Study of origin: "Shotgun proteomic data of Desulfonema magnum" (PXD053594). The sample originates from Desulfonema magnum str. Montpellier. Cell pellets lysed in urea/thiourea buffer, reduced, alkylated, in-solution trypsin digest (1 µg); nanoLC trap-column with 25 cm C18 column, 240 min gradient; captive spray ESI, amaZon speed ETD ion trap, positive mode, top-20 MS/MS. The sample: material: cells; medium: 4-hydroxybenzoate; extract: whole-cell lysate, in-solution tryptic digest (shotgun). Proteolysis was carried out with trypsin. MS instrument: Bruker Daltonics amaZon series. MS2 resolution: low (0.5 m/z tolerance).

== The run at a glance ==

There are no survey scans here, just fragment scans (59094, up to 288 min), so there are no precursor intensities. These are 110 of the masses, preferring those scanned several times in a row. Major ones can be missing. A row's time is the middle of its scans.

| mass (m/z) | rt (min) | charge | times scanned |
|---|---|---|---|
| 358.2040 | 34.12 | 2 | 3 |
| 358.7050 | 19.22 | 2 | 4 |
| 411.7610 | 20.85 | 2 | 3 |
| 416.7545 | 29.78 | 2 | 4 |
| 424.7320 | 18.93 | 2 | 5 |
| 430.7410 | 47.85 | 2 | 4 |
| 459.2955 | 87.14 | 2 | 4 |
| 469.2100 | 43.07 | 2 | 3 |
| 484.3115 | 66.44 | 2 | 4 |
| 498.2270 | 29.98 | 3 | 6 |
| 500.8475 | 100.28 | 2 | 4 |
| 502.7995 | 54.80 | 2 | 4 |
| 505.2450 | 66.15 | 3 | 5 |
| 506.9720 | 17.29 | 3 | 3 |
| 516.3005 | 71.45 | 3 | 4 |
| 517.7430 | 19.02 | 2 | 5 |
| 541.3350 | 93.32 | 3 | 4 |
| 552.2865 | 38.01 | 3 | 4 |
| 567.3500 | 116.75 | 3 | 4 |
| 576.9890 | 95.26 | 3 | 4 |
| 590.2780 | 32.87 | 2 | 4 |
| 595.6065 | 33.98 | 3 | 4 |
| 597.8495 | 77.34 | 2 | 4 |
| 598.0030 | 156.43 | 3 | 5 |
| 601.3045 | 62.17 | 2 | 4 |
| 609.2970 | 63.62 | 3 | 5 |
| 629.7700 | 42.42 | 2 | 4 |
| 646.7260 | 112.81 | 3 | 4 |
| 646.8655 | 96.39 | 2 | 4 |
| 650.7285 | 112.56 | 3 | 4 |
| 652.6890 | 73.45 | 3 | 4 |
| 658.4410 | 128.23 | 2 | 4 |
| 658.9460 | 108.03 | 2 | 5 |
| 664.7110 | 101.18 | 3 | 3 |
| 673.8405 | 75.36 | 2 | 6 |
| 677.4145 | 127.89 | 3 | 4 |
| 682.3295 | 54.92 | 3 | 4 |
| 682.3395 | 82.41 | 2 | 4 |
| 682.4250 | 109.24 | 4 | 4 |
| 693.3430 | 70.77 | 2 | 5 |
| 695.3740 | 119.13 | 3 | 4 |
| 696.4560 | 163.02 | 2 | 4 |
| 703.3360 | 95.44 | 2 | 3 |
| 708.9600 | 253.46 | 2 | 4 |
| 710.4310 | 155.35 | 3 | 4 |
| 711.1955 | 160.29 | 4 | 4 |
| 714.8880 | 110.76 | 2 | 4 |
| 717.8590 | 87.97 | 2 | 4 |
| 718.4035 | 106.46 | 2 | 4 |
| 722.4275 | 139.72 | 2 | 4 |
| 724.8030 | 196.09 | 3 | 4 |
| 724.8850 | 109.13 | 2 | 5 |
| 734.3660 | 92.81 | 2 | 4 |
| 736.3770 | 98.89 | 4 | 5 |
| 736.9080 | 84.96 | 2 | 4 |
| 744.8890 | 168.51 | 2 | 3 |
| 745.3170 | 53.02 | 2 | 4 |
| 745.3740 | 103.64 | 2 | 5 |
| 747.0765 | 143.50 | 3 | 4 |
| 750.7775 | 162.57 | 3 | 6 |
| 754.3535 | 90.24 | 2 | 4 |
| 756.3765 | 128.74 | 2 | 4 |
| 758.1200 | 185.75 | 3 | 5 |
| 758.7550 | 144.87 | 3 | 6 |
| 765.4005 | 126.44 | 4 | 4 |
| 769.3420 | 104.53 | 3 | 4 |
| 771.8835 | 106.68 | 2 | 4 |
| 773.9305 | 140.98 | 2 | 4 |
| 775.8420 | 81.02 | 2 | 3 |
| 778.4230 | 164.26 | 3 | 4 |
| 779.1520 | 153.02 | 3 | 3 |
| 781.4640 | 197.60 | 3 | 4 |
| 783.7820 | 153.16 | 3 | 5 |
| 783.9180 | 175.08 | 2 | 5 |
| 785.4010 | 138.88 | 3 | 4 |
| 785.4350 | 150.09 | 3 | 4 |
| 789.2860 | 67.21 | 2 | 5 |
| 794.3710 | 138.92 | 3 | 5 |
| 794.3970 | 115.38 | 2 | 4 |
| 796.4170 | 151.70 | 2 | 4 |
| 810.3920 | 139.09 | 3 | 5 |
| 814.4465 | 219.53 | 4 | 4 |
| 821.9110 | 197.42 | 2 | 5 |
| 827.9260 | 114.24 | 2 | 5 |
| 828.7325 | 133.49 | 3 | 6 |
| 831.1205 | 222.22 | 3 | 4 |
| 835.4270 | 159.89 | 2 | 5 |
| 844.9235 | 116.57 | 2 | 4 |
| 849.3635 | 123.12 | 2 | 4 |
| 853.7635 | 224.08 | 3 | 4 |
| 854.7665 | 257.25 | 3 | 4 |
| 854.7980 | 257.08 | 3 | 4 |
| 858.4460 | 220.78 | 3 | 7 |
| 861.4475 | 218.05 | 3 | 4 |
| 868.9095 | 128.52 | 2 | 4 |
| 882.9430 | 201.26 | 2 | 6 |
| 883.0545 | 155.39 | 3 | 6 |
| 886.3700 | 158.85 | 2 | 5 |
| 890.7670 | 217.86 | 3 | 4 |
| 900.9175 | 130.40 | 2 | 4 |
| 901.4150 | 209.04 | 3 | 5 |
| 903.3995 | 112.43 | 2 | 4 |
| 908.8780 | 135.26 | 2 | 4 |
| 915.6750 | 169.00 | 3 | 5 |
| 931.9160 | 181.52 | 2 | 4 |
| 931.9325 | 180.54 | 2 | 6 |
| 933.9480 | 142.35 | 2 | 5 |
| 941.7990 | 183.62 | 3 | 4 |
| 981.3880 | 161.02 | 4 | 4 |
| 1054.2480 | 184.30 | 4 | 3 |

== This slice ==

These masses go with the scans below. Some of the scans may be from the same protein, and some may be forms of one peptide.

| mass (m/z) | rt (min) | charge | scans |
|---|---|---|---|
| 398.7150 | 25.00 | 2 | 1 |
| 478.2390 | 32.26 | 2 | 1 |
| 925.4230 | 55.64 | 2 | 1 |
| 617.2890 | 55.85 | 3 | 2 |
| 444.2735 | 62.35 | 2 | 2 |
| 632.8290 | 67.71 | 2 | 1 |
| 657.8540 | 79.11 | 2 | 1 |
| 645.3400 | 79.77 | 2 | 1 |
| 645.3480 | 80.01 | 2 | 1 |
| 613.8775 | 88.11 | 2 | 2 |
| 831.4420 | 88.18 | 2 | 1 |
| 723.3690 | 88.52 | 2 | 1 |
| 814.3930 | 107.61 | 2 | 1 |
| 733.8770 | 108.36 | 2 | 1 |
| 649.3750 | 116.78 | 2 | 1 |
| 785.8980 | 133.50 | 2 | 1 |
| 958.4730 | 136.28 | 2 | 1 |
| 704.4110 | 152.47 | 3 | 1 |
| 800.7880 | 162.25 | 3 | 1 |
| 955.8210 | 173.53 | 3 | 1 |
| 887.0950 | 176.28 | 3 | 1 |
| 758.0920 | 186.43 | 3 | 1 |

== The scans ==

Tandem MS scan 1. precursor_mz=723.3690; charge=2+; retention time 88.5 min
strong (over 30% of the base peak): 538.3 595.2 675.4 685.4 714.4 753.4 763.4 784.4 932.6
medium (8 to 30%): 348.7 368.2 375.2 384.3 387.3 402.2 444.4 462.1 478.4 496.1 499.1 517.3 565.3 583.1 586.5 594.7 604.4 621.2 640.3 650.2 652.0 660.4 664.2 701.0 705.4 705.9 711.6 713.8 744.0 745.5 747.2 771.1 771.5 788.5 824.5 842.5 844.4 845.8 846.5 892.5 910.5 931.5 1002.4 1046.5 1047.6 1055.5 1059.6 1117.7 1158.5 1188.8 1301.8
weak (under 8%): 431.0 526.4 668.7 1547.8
Ion assignments: p-H2O^2 (714.4) | y9 (932.6) | y6 (675.4) | b10-H2O (753.4) | y13^2 (595.2) | b13 (1059.6) | y5 (604.4) | b11 (842.5) | y4 (444.4) | b5-H2O (368.2) | y13 (1188.8) | b12 (1002.4) | y14 (1301.8) | b14 (1158.5) | y3 (387.3) | b11-H2O (824.5) | b10 (771.5) | y7 (788.5)
Proposed peptides: {"SGIGAGASGIAC(cam)GVIR": "very strong"}

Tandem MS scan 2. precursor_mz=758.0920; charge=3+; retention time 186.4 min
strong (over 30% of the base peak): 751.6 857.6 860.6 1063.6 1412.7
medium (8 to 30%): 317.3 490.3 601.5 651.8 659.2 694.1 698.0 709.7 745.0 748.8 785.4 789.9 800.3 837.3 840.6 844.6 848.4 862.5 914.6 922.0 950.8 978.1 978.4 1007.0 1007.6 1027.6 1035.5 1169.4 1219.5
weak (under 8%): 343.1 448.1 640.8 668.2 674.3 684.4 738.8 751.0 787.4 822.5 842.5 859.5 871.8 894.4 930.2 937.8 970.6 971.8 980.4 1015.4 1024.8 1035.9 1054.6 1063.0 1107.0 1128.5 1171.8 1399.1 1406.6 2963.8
Ion assignments: b21^2 (1063.6) | b14 (1412.7) | y8 (860.6) | y18^2 (914.6) | b16^2 or y16^2 (800.3) | y13^2 (651.8) | b19^2 (978.4) | y3 (317.3) | b18^2 (922.0) | y12^2 (601.5) | b14-H2O^2 (698.0) | y20^2 (1035.5) | y17-H2O^2 or y17-NH3^2 (848.4) | b20^2 (1007.0) | y6 (674.3) | y8-H2O (842.5) | b11 (1128.5) | b9 (970.6)
Proposed peptides: {"AMLEDIAILTGGQVVSEDLGIK": "strong"}

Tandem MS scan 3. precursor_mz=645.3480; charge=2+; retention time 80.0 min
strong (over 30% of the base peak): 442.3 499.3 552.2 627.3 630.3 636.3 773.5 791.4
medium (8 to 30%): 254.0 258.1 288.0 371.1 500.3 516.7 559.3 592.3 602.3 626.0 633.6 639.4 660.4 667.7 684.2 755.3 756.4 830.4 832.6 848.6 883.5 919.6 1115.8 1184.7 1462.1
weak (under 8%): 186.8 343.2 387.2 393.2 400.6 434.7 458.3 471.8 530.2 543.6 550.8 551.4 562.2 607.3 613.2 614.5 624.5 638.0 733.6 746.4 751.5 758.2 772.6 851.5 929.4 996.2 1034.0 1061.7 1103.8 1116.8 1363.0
Ion assignments: y5 (499.3) | y4 (442.3) | b8-H2O (773.5) | y6 (630.3) | y11^2 (552.2) | p-H2O^2 (636.3) | b8 (791.4) | y9 (919.6) | b9-H2O (830.4) | b12 (1115.8) | y8 (832.6) | b4 (371.1) | y10^2 (516.7) | y12-H2O (1184.7) | b6 (559.3) | b3 (258.1) | y5 13C (500.3) | y2 (288.0) | b9 (848.6) | b7 (660.4) | a4 (343.2) | b12 13C (1116.8) | b5 (458.3) | y6-NH3 (613.2)
Proposed peptides: {"SVAISTTMGPGIR": "very strong"}

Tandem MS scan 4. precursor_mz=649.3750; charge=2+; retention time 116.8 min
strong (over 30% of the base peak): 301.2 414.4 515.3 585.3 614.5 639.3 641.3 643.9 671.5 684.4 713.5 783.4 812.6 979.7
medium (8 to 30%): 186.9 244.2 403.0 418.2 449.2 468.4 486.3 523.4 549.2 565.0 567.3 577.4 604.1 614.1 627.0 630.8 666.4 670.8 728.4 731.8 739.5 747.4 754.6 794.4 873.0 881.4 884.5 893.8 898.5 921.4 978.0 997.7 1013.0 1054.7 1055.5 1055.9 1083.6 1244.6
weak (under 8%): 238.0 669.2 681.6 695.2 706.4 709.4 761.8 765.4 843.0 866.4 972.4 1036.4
Ion assignments: y7 (713.5) | y3 (301.2) | y5 (515.3) | p-NH3^2 (641.3) | b8 (783.4) | b7 (684.4) | y8 (812.6) | b6 (585.3) | y4 (414.4) | b10-H2O (979.7) | y6 (614.5) | b6-H2O (567.3) | b10 (997.7) | b9 (884.5) | b5-H2O (468.4) | b11 (1054.7) | y2 (244.2) | b5 (486.3) | b7-H2O (666.4) | b11 13C (1055.5) | y11 (1083.6) | b8-H2O (765.4) | b11-H2O (1036.4)
Proposed peptides: {"TLAEAVVVTLGPK": "very strong"}

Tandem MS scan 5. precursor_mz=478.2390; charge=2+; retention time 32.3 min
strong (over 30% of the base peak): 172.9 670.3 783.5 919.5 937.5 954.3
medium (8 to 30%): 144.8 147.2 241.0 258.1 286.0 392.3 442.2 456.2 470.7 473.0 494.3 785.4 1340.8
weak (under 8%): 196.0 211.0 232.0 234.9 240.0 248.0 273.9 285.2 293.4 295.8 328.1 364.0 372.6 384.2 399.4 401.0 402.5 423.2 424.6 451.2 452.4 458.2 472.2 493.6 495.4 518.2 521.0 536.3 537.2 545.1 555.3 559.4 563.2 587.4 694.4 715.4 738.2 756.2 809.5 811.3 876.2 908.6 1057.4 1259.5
Ion assignments: y7 (783.5) | y6 (670.3) | b2 (172.9) | a2 (144.8) | b3 (286.0) | a3 (258.1) | y7^2 (392.3) | y1 (147.2) | y5 (555.3) | b8 (809.5) | b7 (738.2) | y4-NH3 (451.2)
Proposed peptides: {"TAIDSSYAK": "strong"}

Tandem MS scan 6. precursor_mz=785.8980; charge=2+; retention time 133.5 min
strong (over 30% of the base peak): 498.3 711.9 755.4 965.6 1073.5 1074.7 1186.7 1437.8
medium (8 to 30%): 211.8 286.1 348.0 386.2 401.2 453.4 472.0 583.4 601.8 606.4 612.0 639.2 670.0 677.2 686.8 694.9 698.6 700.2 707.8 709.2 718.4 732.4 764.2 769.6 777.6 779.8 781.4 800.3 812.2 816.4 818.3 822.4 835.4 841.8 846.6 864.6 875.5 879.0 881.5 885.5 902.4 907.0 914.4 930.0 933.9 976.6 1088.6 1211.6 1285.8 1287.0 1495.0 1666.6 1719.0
Ion assignments: y9 (1186.7) | y8 (1073.5) | b5 (498.3) | y8 13C (1074.7) | y6 (875.5) | y10 (1285.8) | b3 (286.1) | y7 (976.6) | y4 (583.4) | y11^2 (700.2)
Proposed peptides: {"DGLVLPTYEYC(cam)LK": "very strong"}

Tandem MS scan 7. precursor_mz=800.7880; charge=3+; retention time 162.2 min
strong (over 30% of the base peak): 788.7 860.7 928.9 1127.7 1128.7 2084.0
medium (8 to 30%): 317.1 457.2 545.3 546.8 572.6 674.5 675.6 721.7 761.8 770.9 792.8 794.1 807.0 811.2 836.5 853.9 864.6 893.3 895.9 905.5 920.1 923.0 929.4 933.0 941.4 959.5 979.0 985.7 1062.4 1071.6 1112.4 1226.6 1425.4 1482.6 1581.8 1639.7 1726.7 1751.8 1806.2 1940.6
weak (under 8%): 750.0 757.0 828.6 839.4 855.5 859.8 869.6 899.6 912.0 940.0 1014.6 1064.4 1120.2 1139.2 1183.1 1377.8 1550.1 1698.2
Compared with scan 2, this peptide measures about 128.09 Da heavier. Recurring here: scan 2's y3, y6 and y8. Shifted by that mass, divided by the ion's charge: scan 2's b21^2 to 1127.7 (b22^2 here), y18^2 to 979.0 (y19^2 here).
Ion assignments: b22^2 (1127.7) | y8 (860.7) | b18^2 (928.9) | b20 (2084.0) | y9 (959.5) | b15^2 (770.9) | b9 (985.7) | b14^2 (721.7) | y18-H2O^2 (905.5) | y5 (545.3) | y6 (674.5) | y19^2 (979.0) | y3 (317.1)
Proposed peptides: {"KAMLEDIAILTGGQVVSEDLGIK": "strong"}

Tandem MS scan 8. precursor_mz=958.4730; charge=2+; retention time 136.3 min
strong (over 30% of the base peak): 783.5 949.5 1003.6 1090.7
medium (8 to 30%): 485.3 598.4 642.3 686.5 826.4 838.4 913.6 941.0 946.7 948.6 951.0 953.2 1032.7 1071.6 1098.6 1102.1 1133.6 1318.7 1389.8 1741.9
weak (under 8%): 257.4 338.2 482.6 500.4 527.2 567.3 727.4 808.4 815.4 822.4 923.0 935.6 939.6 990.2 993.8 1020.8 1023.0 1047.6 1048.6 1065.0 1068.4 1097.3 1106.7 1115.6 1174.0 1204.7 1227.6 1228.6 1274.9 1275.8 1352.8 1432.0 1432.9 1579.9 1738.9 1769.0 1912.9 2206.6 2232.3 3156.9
Ion assignments: y8 (1003.6) | y9 (1090.7) | p-H2O^2 (949.5) | y6 (783.5) | y3 (485.3) | y12-H2O^2 (686.5) | y4 (598.4) | b11 (1133.6) | y12 (1389.8) | b9 (913.6) | b16 (1741.9) | b8 (826.4) | b13 (1318.7) | b6 (642.3) | y7 (946.7) | y2 (338.2) | b11-H2O (1115.6) | y11 (1274.9) | b5 (527.2) | b8-H2O (808.4) | b14 (1432.0)
Proposed peptides: {"IQEGVDALSGYGQIFYR": "very strong"}

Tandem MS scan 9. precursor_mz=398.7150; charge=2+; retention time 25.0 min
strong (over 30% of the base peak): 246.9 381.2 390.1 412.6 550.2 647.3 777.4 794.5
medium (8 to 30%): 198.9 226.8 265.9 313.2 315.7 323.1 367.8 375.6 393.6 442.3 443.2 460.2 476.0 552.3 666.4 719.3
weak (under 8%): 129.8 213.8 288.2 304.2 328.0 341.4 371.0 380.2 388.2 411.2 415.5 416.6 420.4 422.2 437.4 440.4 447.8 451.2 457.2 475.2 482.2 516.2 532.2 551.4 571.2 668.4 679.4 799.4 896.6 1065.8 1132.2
Ion assignments: y2 (246.9) | b5 (550.2) | b6 (647.3) | b2 (265.9) | b3 (323.1) | y4-NH3 (457.2) | b5-H2O (532.2) | b5 13C (551.4)
Proposed peptides: {"KHGNIPM": "strong"}

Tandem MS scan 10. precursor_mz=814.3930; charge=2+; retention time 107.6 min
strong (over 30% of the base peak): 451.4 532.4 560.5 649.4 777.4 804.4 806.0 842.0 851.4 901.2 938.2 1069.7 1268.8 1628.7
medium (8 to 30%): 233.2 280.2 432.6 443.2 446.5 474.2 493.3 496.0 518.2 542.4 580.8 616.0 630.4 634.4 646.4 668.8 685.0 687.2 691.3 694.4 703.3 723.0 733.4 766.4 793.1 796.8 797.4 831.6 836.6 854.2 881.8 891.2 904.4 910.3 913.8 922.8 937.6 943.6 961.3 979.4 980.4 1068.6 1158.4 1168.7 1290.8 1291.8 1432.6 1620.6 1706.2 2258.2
Ion assignments: y5 (649.4) | y11 (1268.8) | y7 (777.4) | b5 (560.5) | b7 (851.4) | a5 (532.4) | y3 (451.4) | b12 (1290.8) | y8 (937.6) | b5-H2O (542.4) | b6 (691.3) | y9 (1068.6) | b9 (979.4) | b4-H2O (443.2) | a2 (233.2) | b12 13C (1291.8)
Proposed peptides: {"YPVTVMC(cam)GAPTIYR": "very strong"}

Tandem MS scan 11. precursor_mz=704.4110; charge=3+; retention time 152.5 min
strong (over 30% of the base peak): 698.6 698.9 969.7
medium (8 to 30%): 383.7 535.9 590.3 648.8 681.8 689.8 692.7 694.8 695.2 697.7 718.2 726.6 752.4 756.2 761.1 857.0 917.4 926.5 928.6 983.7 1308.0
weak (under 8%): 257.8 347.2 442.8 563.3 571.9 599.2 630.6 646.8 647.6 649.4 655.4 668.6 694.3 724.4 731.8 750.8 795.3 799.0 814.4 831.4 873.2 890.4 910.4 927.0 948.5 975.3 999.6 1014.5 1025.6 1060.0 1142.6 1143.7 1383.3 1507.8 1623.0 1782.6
Ion assignments: p-H2O^3 (698.6) | y8 (969.7) | b5 (590.3) | b16^2 or y16^2 (926.5) | y9^2 (535.9) | y13-H2O^2 (752.4) | y12^2 (697.7) | y6-NH3 (726.6) | y11^2 (648.8) | b6 (718.2) | b8 (928.6) | b10^2 (571.9) | b10 (1142.6) | b10 13C (1143.7) | b8-H2O (910.4) | y17^2 (999.6)
Proposed peptides: {"IFSEIKPLLTPEQLELLK": "strong"}

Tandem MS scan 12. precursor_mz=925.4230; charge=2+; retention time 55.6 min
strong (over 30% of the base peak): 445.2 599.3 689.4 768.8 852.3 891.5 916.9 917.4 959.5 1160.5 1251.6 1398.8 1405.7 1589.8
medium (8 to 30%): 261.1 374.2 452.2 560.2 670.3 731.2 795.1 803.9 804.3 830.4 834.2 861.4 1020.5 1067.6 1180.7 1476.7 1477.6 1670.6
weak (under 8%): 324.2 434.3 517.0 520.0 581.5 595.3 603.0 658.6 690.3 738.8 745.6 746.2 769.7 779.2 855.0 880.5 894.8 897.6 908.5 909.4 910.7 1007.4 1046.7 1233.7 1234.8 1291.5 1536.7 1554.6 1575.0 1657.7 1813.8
Ion assignments: y4 (445.2) | b13 (1405.7) | y6 (689.4) | b6 (599.3) | y8 (891.5) | b15 (1589.8) | b16^2 (852.3) | b9 (959.5) | y11 (1251.6) | y12 (1398.8) | b7 (670.3) | b5 (452.2) | b8 (830.4) | y14-H2O^2 or b15^2 (795.1) | y2 (261.1) | y14^2 (803.9) | y3 (374.2) | y9 (1020.5) | y10 (1180.7) | y7 (804.3) | y5 (560.2) | b14 (1476.7) | b14^2 (738.8) | b5-H2O (434.3) | b10 (1046.7) | y6 13C (690.3)
Proposed peptides: {"SGVAHFAC(cam)ESDEDAINK": "very strong"}

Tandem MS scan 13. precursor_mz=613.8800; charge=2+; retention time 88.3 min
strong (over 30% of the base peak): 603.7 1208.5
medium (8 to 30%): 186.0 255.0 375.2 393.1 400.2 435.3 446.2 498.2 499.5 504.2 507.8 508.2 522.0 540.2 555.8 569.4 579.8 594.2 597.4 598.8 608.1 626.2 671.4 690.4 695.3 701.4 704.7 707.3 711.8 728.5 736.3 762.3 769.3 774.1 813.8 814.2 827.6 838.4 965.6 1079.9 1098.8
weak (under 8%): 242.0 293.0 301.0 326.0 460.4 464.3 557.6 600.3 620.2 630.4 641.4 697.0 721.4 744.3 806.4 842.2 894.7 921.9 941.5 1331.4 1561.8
Ion assignments: y6 (728.5) | y7 (827.6) | b5 (499.5) | y4 (498.2) | y10 (1098.8) | b4 (400.2) | y5 (597.4) | b6 (630.4) | b3 (301.0) | y8^2 (464.3)
Proposed peptides: {"KGDVVMVILPR": "strong"}

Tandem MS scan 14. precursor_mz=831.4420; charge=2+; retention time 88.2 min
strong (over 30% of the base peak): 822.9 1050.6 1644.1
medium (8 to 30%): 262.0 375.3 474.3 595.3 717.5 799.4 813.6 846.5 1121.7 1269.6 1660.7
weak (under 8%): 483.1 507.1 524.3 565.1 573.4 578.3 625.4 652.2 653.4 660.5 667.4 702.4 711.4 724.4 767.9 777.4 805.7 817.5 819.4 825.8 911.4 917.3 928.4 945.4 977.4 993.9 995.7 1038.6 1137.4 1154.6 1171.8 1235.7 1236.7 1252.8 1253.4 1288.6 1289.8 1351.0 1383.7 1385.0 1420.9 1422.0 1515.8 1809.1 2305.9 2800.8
Ion assignments: p-H2O^2 (822.9) | y10 (1050.6) | b6-NH3 (595.3) | b13-H2O (1269.6) | y11 (1121.7) | y7 (717.5) | y4 (474.3) | y3 (375.3) | y8 (846.5) | b8-NH3 (799.4) | y2 (262.0) | b9-NH3 (928.4) | y12 (1235.7) | y14 (1420.9) | y5 (573.4) | b14-NH3 (1383.7) | y14 13C (1422.0) | b5-NH3 (524.3) | b15 (1515.8) | b9 (945.4) | y12 13C (1236.7) | y6 (660.5)
Proposed peptides: {"QIANNAGFEGSVVIDK": "very strong"}

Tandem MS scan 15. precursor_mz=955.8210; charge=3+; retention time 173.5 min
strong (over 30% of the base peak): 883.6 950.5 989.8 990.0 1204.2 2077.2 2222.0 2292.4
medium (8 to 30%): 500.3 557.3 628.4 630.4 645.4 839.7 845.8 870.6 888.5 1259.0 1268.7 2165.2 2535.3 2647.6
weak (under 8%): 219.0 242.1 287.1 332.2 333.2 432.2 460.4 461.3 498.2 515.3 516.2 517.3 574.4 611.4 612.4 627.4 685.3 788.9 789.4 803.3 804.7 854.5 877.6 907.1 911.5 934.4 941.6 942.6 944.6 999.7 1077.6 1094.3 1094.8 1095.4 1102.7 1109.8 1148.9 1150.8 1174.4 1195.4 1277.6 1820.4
Ion assignments: y22 (2292.4) | y25^3 (883.6) | y19 (2077.2) | y18^2 (989.8) | y24^3 or y15-NH3^2 (845.8) | y5 (630.4) | y24-H2O^3 (839.7) | y25 (2647.6) | b6-NH3 (628.4) | b6 (645.4) | y24-H2O^2 or y24-NH3^2 (1259.0) | b9-H2O (870.6) | b5-NH3 (557.3) | b9 (888.5) | b4 (460.4) | b5 (574.4) | b3 (332.2) | b2 (219.0) | b8 (789.4) | y8-H2O (911.5) | b6-H2O (627.4) | y26^3 (907.1) | y5-H2O (612.4) | b10-NH3 (942.6) | b10-H2O (941.6) | b7-NH3 (685.3) | b22-H2O^2 (1109.8)
Proposed peptides: {"FALQNAGSVASLMLTTEAMIADKPEEK": "strong"}

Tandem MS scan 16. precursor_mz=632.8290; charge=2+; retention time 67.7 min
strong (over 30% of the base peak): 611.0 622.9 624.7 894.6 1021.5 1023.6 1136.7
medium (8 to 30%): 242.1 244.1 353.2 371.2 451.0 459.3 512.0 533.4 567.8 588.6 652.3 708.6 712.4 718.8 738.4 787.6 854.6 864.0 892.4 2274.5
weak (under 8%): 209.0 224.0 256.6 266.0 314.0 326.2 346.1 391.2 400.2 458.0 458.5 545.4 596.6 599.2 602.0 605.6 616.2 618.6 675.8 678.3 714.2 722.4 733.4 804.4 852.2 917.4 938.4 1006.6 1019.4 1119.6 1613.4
Ion assignments: b8 (1021.5) | p-NH3^2 (624.7) | y8 (1023.6) | y7 (894.6) | y9 (1136.7) | b3 (371.2) | b2 (242.1) | y2 (244.1) | b3-H2O (353.2) | b5 (678.3) | b2-H2O (224.0) | y9-NH3 (1119.6) | y8-NH3 (1006.6) | y4 (458.5)
Proposed peptides: {"KIEFC(cam)ETLPK": "very strong"}

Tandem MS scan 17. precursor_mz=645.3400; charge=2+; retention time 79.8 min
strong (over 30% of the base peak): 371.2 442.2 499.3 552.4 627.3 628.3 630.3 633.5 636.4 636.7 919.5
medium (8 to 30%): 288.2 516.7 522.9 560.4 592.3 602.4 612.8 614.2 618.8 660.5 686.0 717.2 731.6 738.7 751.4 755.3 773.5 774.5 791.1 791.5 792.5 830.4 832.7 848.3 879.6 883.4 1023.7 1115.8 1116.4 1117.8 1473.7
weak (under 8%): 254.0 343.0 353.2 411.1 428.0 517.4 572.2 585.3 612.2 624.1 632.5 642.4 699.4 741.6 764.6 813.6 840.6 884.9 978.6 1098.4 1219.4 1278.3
The same precursor as scan 3 and at about the same time. Shared peaks include scan 3's y2, y4, y5, y6, y8, y9, y10^2 and y11^2.
Ion assignments: y5 (499.3) | y4 (442.2) | p-H2O^2 (636.4) | y11^2 (552.4) | y6 (630.3) | y9 (919.5) | b4 (371.2) | b12 (1115.8) | b9 (848.3) | b7 (660.5) | y8 (832.7) | b8 (791.5) | y10^2 (516.7) | b9-H2O (830.4) | y7 (731.6) | b8-H2O (773.5) | y2 (288.2) | b8 13C (792.5) | b7-H2O (642.4) | b4-H2O (353.2)
Proposed peptides: {"SVAISTTMGPGIR": "very strong"}

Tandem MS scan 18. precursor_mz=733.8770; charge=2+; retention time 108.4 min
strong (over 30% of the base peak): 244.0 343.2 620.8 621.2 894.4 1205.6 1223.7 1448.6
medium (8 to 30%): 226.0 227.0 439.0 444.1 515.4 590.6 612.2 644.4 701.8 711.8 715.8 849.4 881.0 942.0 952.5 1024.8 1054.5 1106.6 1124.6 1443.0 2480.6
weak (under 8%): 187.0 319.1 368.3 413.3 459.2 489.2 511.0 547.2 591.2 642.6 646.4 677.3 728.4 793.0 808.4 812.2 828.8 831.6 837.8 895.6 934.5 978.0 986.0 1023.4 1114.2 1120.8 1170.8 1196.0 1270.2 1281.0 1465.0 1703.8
Ion assignments: y10^2 (620.8) | y2 (244.0) | b10-H2O (1205.6) | b10 (1223.7) | y8 (894.4) | y3 (343.2) | b2 or y2-NH3 (227.0) | b9 (1124.6) | y5 (515.4) | y4 (444.1) | y9 (1054.5) | b7 (952.5) | b9-H2O (1106.6) | y2-H2O (226.0) | y8-H2O^2 (439.0) | y6 (644.4) | b3 (413.3) | b8 (1023.4) | b7-H2O (934.5) | y11^2 (677.3)
Proposed peptides: {"LLWC(cam)YSEATVPK": "very strong"}

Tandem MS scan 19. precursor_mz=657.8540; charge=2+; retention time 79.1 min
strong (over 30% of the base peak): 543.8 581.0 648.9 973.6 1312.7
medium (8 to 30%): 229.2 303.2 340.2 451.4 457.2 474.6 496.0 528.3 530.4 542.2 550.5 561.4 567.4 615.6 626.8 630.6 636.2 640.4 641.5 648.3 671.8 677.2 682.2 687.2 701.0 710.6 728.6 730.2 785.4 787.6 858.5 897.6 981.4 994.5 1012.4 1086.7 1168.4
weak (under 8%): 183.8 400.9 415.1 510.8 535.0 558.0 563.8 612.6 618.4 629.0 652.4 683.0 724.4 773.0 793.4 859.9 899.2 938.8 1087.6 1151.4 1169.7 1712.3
Ion assignments: p-H2O^2 (648.9) | y10^2 (543.8) | y9 (973.6) | y8 (858.5) | y7 (787.6) | y6-NH3 (641.5) | b9 (1012.4) | b4 (457.2) | y3 (303.2) | y10 (1086.7) | b11 (1168.4) | y5 (530.4) | b5 (528.3) | b9-H2O (994.5) | b7 (785.4) | b2 (229.2) | y10-H2O^2 (535.0) | y10 13C (1087.6) | b11-NH3 (1151.4) | b8 (899.2)
Proposed peptides: {"VELDAEQNLGVK": "very strong"}

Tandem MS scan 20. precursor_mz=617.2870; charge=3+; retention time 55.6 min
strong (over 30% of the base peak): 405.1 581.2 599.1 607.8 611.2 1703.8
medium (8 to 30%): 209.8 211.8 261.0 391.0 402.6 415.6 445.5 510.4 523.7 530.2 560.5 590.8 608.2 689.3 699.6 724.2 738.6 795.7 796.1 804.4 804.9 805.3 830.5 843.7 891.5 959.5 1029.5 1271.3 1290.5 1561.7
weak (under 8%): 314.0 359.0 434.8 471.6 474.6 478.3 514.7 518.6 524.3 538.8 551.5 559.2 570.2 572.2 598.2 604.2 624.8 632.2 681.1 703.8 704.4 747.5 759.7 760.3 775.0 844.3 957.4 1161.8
The same neutral mass as scan 12, at another charge and at about the same time. Shared peaks include scan 12's b9, b14^2, y2, y4, y5, y6, y7 and y8.
Ion assignments: p-H2O^3 (611.2) | b11^2 (581.2) | b6 (599.1) | b16 (1703.8) | b12 (1290.5) | b9 (959.5) | y6 (689.3) | y4 (445.5) | y7 (804.4) | b14^2 (738.6) | b15^2 (795.7) | y5 (560.5) | b8^2 (415.6) | y2 (261.0) | y10^2 (590.8) | b10^2 (523.7) | b8 (830.5) | y12^2 (699.6) | y7^2 (402.6) | y8 (891.5) | b11-H2O^2 (572.2) | b10-H2O^2 (514.7)
Proposed peptides: {"SGVAHFAC(cam)ESDEDAINK": "very strong"}

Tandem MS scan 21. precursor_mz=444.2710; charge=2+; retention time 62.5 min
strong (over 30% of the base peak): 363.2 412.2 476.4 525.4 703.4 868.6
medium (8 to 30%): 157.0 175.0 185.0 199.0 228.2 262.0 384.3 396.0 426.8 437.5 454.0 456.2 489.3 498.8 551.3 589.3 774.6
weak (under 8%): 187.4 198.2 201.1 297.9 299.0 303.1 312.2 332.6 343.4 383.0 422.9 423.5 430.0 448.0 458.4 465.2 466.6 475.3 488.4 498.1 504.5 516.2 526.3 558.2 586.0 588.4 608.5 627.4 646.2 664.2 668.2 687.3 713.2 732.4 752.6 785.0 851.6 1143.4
Ion assignments: y4 (476.4) | y6 (703.4) | y3 (363.2) | b5 (525.4) | b4 (412.2) | a4 (384.3) | b2 (185.0) | y5 (589.3) | y2 (262.0) | a2 or y1-H2O (157.0) | y7 (774.6) | y1 (175.0) | b6-H2O (608.5) | b5 13C (526.3) | b7 (713.2) | b3 (299.0) | y4-H2O (458.4)
Proposed peptides: {"LANLLTSR": "very strong"}

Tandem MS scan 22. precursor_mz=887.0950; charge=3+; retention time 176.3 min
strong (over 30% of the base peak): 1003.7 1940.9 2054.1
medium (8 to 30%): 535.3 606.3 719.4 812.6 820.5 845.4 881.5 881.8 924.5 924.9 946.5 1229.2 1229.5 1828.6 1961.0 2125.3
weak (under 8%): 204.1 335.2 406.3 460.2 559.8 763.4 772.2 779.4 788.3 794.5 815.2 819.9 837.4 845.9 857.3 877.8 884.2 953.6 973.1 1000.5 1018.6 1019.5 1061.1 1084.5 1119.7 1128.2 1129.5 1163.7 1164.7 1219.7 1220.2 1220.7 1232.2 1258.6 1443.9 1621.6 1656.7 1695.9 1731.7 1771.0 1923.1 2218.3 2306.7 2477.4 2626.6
Ion assignments: b19 (1940.9) | y10 (1003.7) | b20 (2054.1) | y7 (719.4) | y18^2 (924.5) | b21 (2125.3) | y19 (1961.0) | y16^2 (845.4) | b8 (812.6) | y9 (946.5) | y6 (606.3) | y5 (535.3) | b16 (1656.7) | y22 (2218.3) | b15-H2O^2 (763.4) | b19-H2O (1923.1) | y4 (406.3) | b8-H2O (794.5) | y2 (204.1) | b17-H2O (1695.9) | y3 (335.2) | b16-H2O^2 (819.9) | b10-NH3 (953.6) | b17^2 (857.3) | b11 (1084.5) | y15^2 (788.3) | b24-H2O^2 (1219.7) | b20-H2O^2 (1018.6) | y15-H2O^2 (779.4) | y14-H2O (1443.9)
Proposed peptides: {"EIAQVGTISANNDETIGNIIAEAMGK": "very strong"}

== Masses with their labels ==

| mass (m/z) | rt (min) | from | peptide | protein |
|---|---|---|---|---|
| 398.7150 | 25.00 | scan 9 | KHGNIPM | pccB |
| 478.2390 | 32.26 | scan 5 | TAIDSSYAK | rplA |
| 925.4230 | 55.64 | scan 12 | SGVAHFAC(cam)ESDEDAINK | pccB |
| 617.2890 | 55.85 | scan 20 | SGVAHFAC(cam)ESDEDAINK | pccB |
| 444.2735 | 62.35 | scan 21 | LANLLTSR | AMP-binding enzyme (A0A975BRD5) |
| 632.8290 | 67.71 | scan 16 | KIEFC(cam)ETLPK | AMP-binding enzyme (A0A975BRD5) |
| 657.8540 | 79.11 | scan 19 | VELDAEQNLGVK | groL |
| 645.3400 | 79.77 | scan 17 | SVAISTTMGPGIR | rplA |
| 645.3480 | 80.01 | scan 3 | SVAISTTMGPGIR | rplA |
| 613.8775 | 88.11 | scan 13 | KGDVVMVILPR | AMP-binding enzyme (A0A975BRD5) |
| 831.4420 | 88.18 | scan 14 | QIANNAGFEGSVVIDK | groL |
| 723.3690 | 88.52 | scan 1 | SGIGAGASGIAC(cam)GVIR | FAD dependent oxidoreductase (A0A975BKN5) |
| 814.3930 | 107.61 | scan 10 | YPVTVMC(cam)GAPTIYR | AMP-binding enzyme (A0A975BRD5) |
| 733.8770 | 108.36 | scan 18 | LLWC(cam)YSEATVPK | pccB |
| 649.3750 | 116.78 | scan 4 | TLAEAVVVTLGPK | groL |
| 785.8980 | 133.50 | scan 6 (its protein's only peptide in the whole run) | DGLVLPTYEYC(cam)LK | glyQ (rests on one peptide) |
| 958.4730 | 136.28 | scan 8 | IQEGVDALSGYGQIFYR | pccB |
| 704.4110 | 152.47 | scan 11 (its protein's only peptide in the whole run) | IFSEIKPLLTPEQLELLK | Metal-binding domain-containing protein (A0A975BS71) (rests on one peptide) |
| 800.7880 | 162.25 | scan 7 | KAMLEDIAILTGGQVVSEDLGIK | groL |
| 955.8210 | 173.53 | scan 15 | FALQNAGSVASLMLTTEAMIADKPEEK | groL |
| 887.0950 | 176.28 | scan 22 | EIAQVGTISANNDETIGNIIAEAMGK | groL |
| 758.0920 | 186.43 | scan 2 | AMLEDIAILTGGQVVSEDLGIK | groL |

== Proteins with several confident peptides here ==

- Scans 2, 4, 7, 14, 15, 19 and 22: 7 peptides of Chaperonin GroEL (groL, A0A975BVW0). These scans cover residues 21-33, 142-167, 285-307, 428-439, 451-466 and 500-526 of its 548 residues.
- Scans 3, 5 and 17: 2 peptides of Large ribosomal subunit protein uL1 (rplA, A0A975BHK9). These scans cover residues 30-38 and 212-224 of its 235 residues.
- Scans 8, 9, 12, 18 and 20: 4 peptides of Propionyl-CoA carboxylase beta chain (pccB, A0A975BR10). These scans cover residues 137-153, 225-241, 386-397 and 512-518 of its 518 residues.
- Scans 10, 13, 16 and 21: 4 peptides of AMP-binding enzyme (dnm_063620, A0A975BRD5). These scans cover residues 68-75, 79-89, 276-289 and 514-523 of its 542 residues.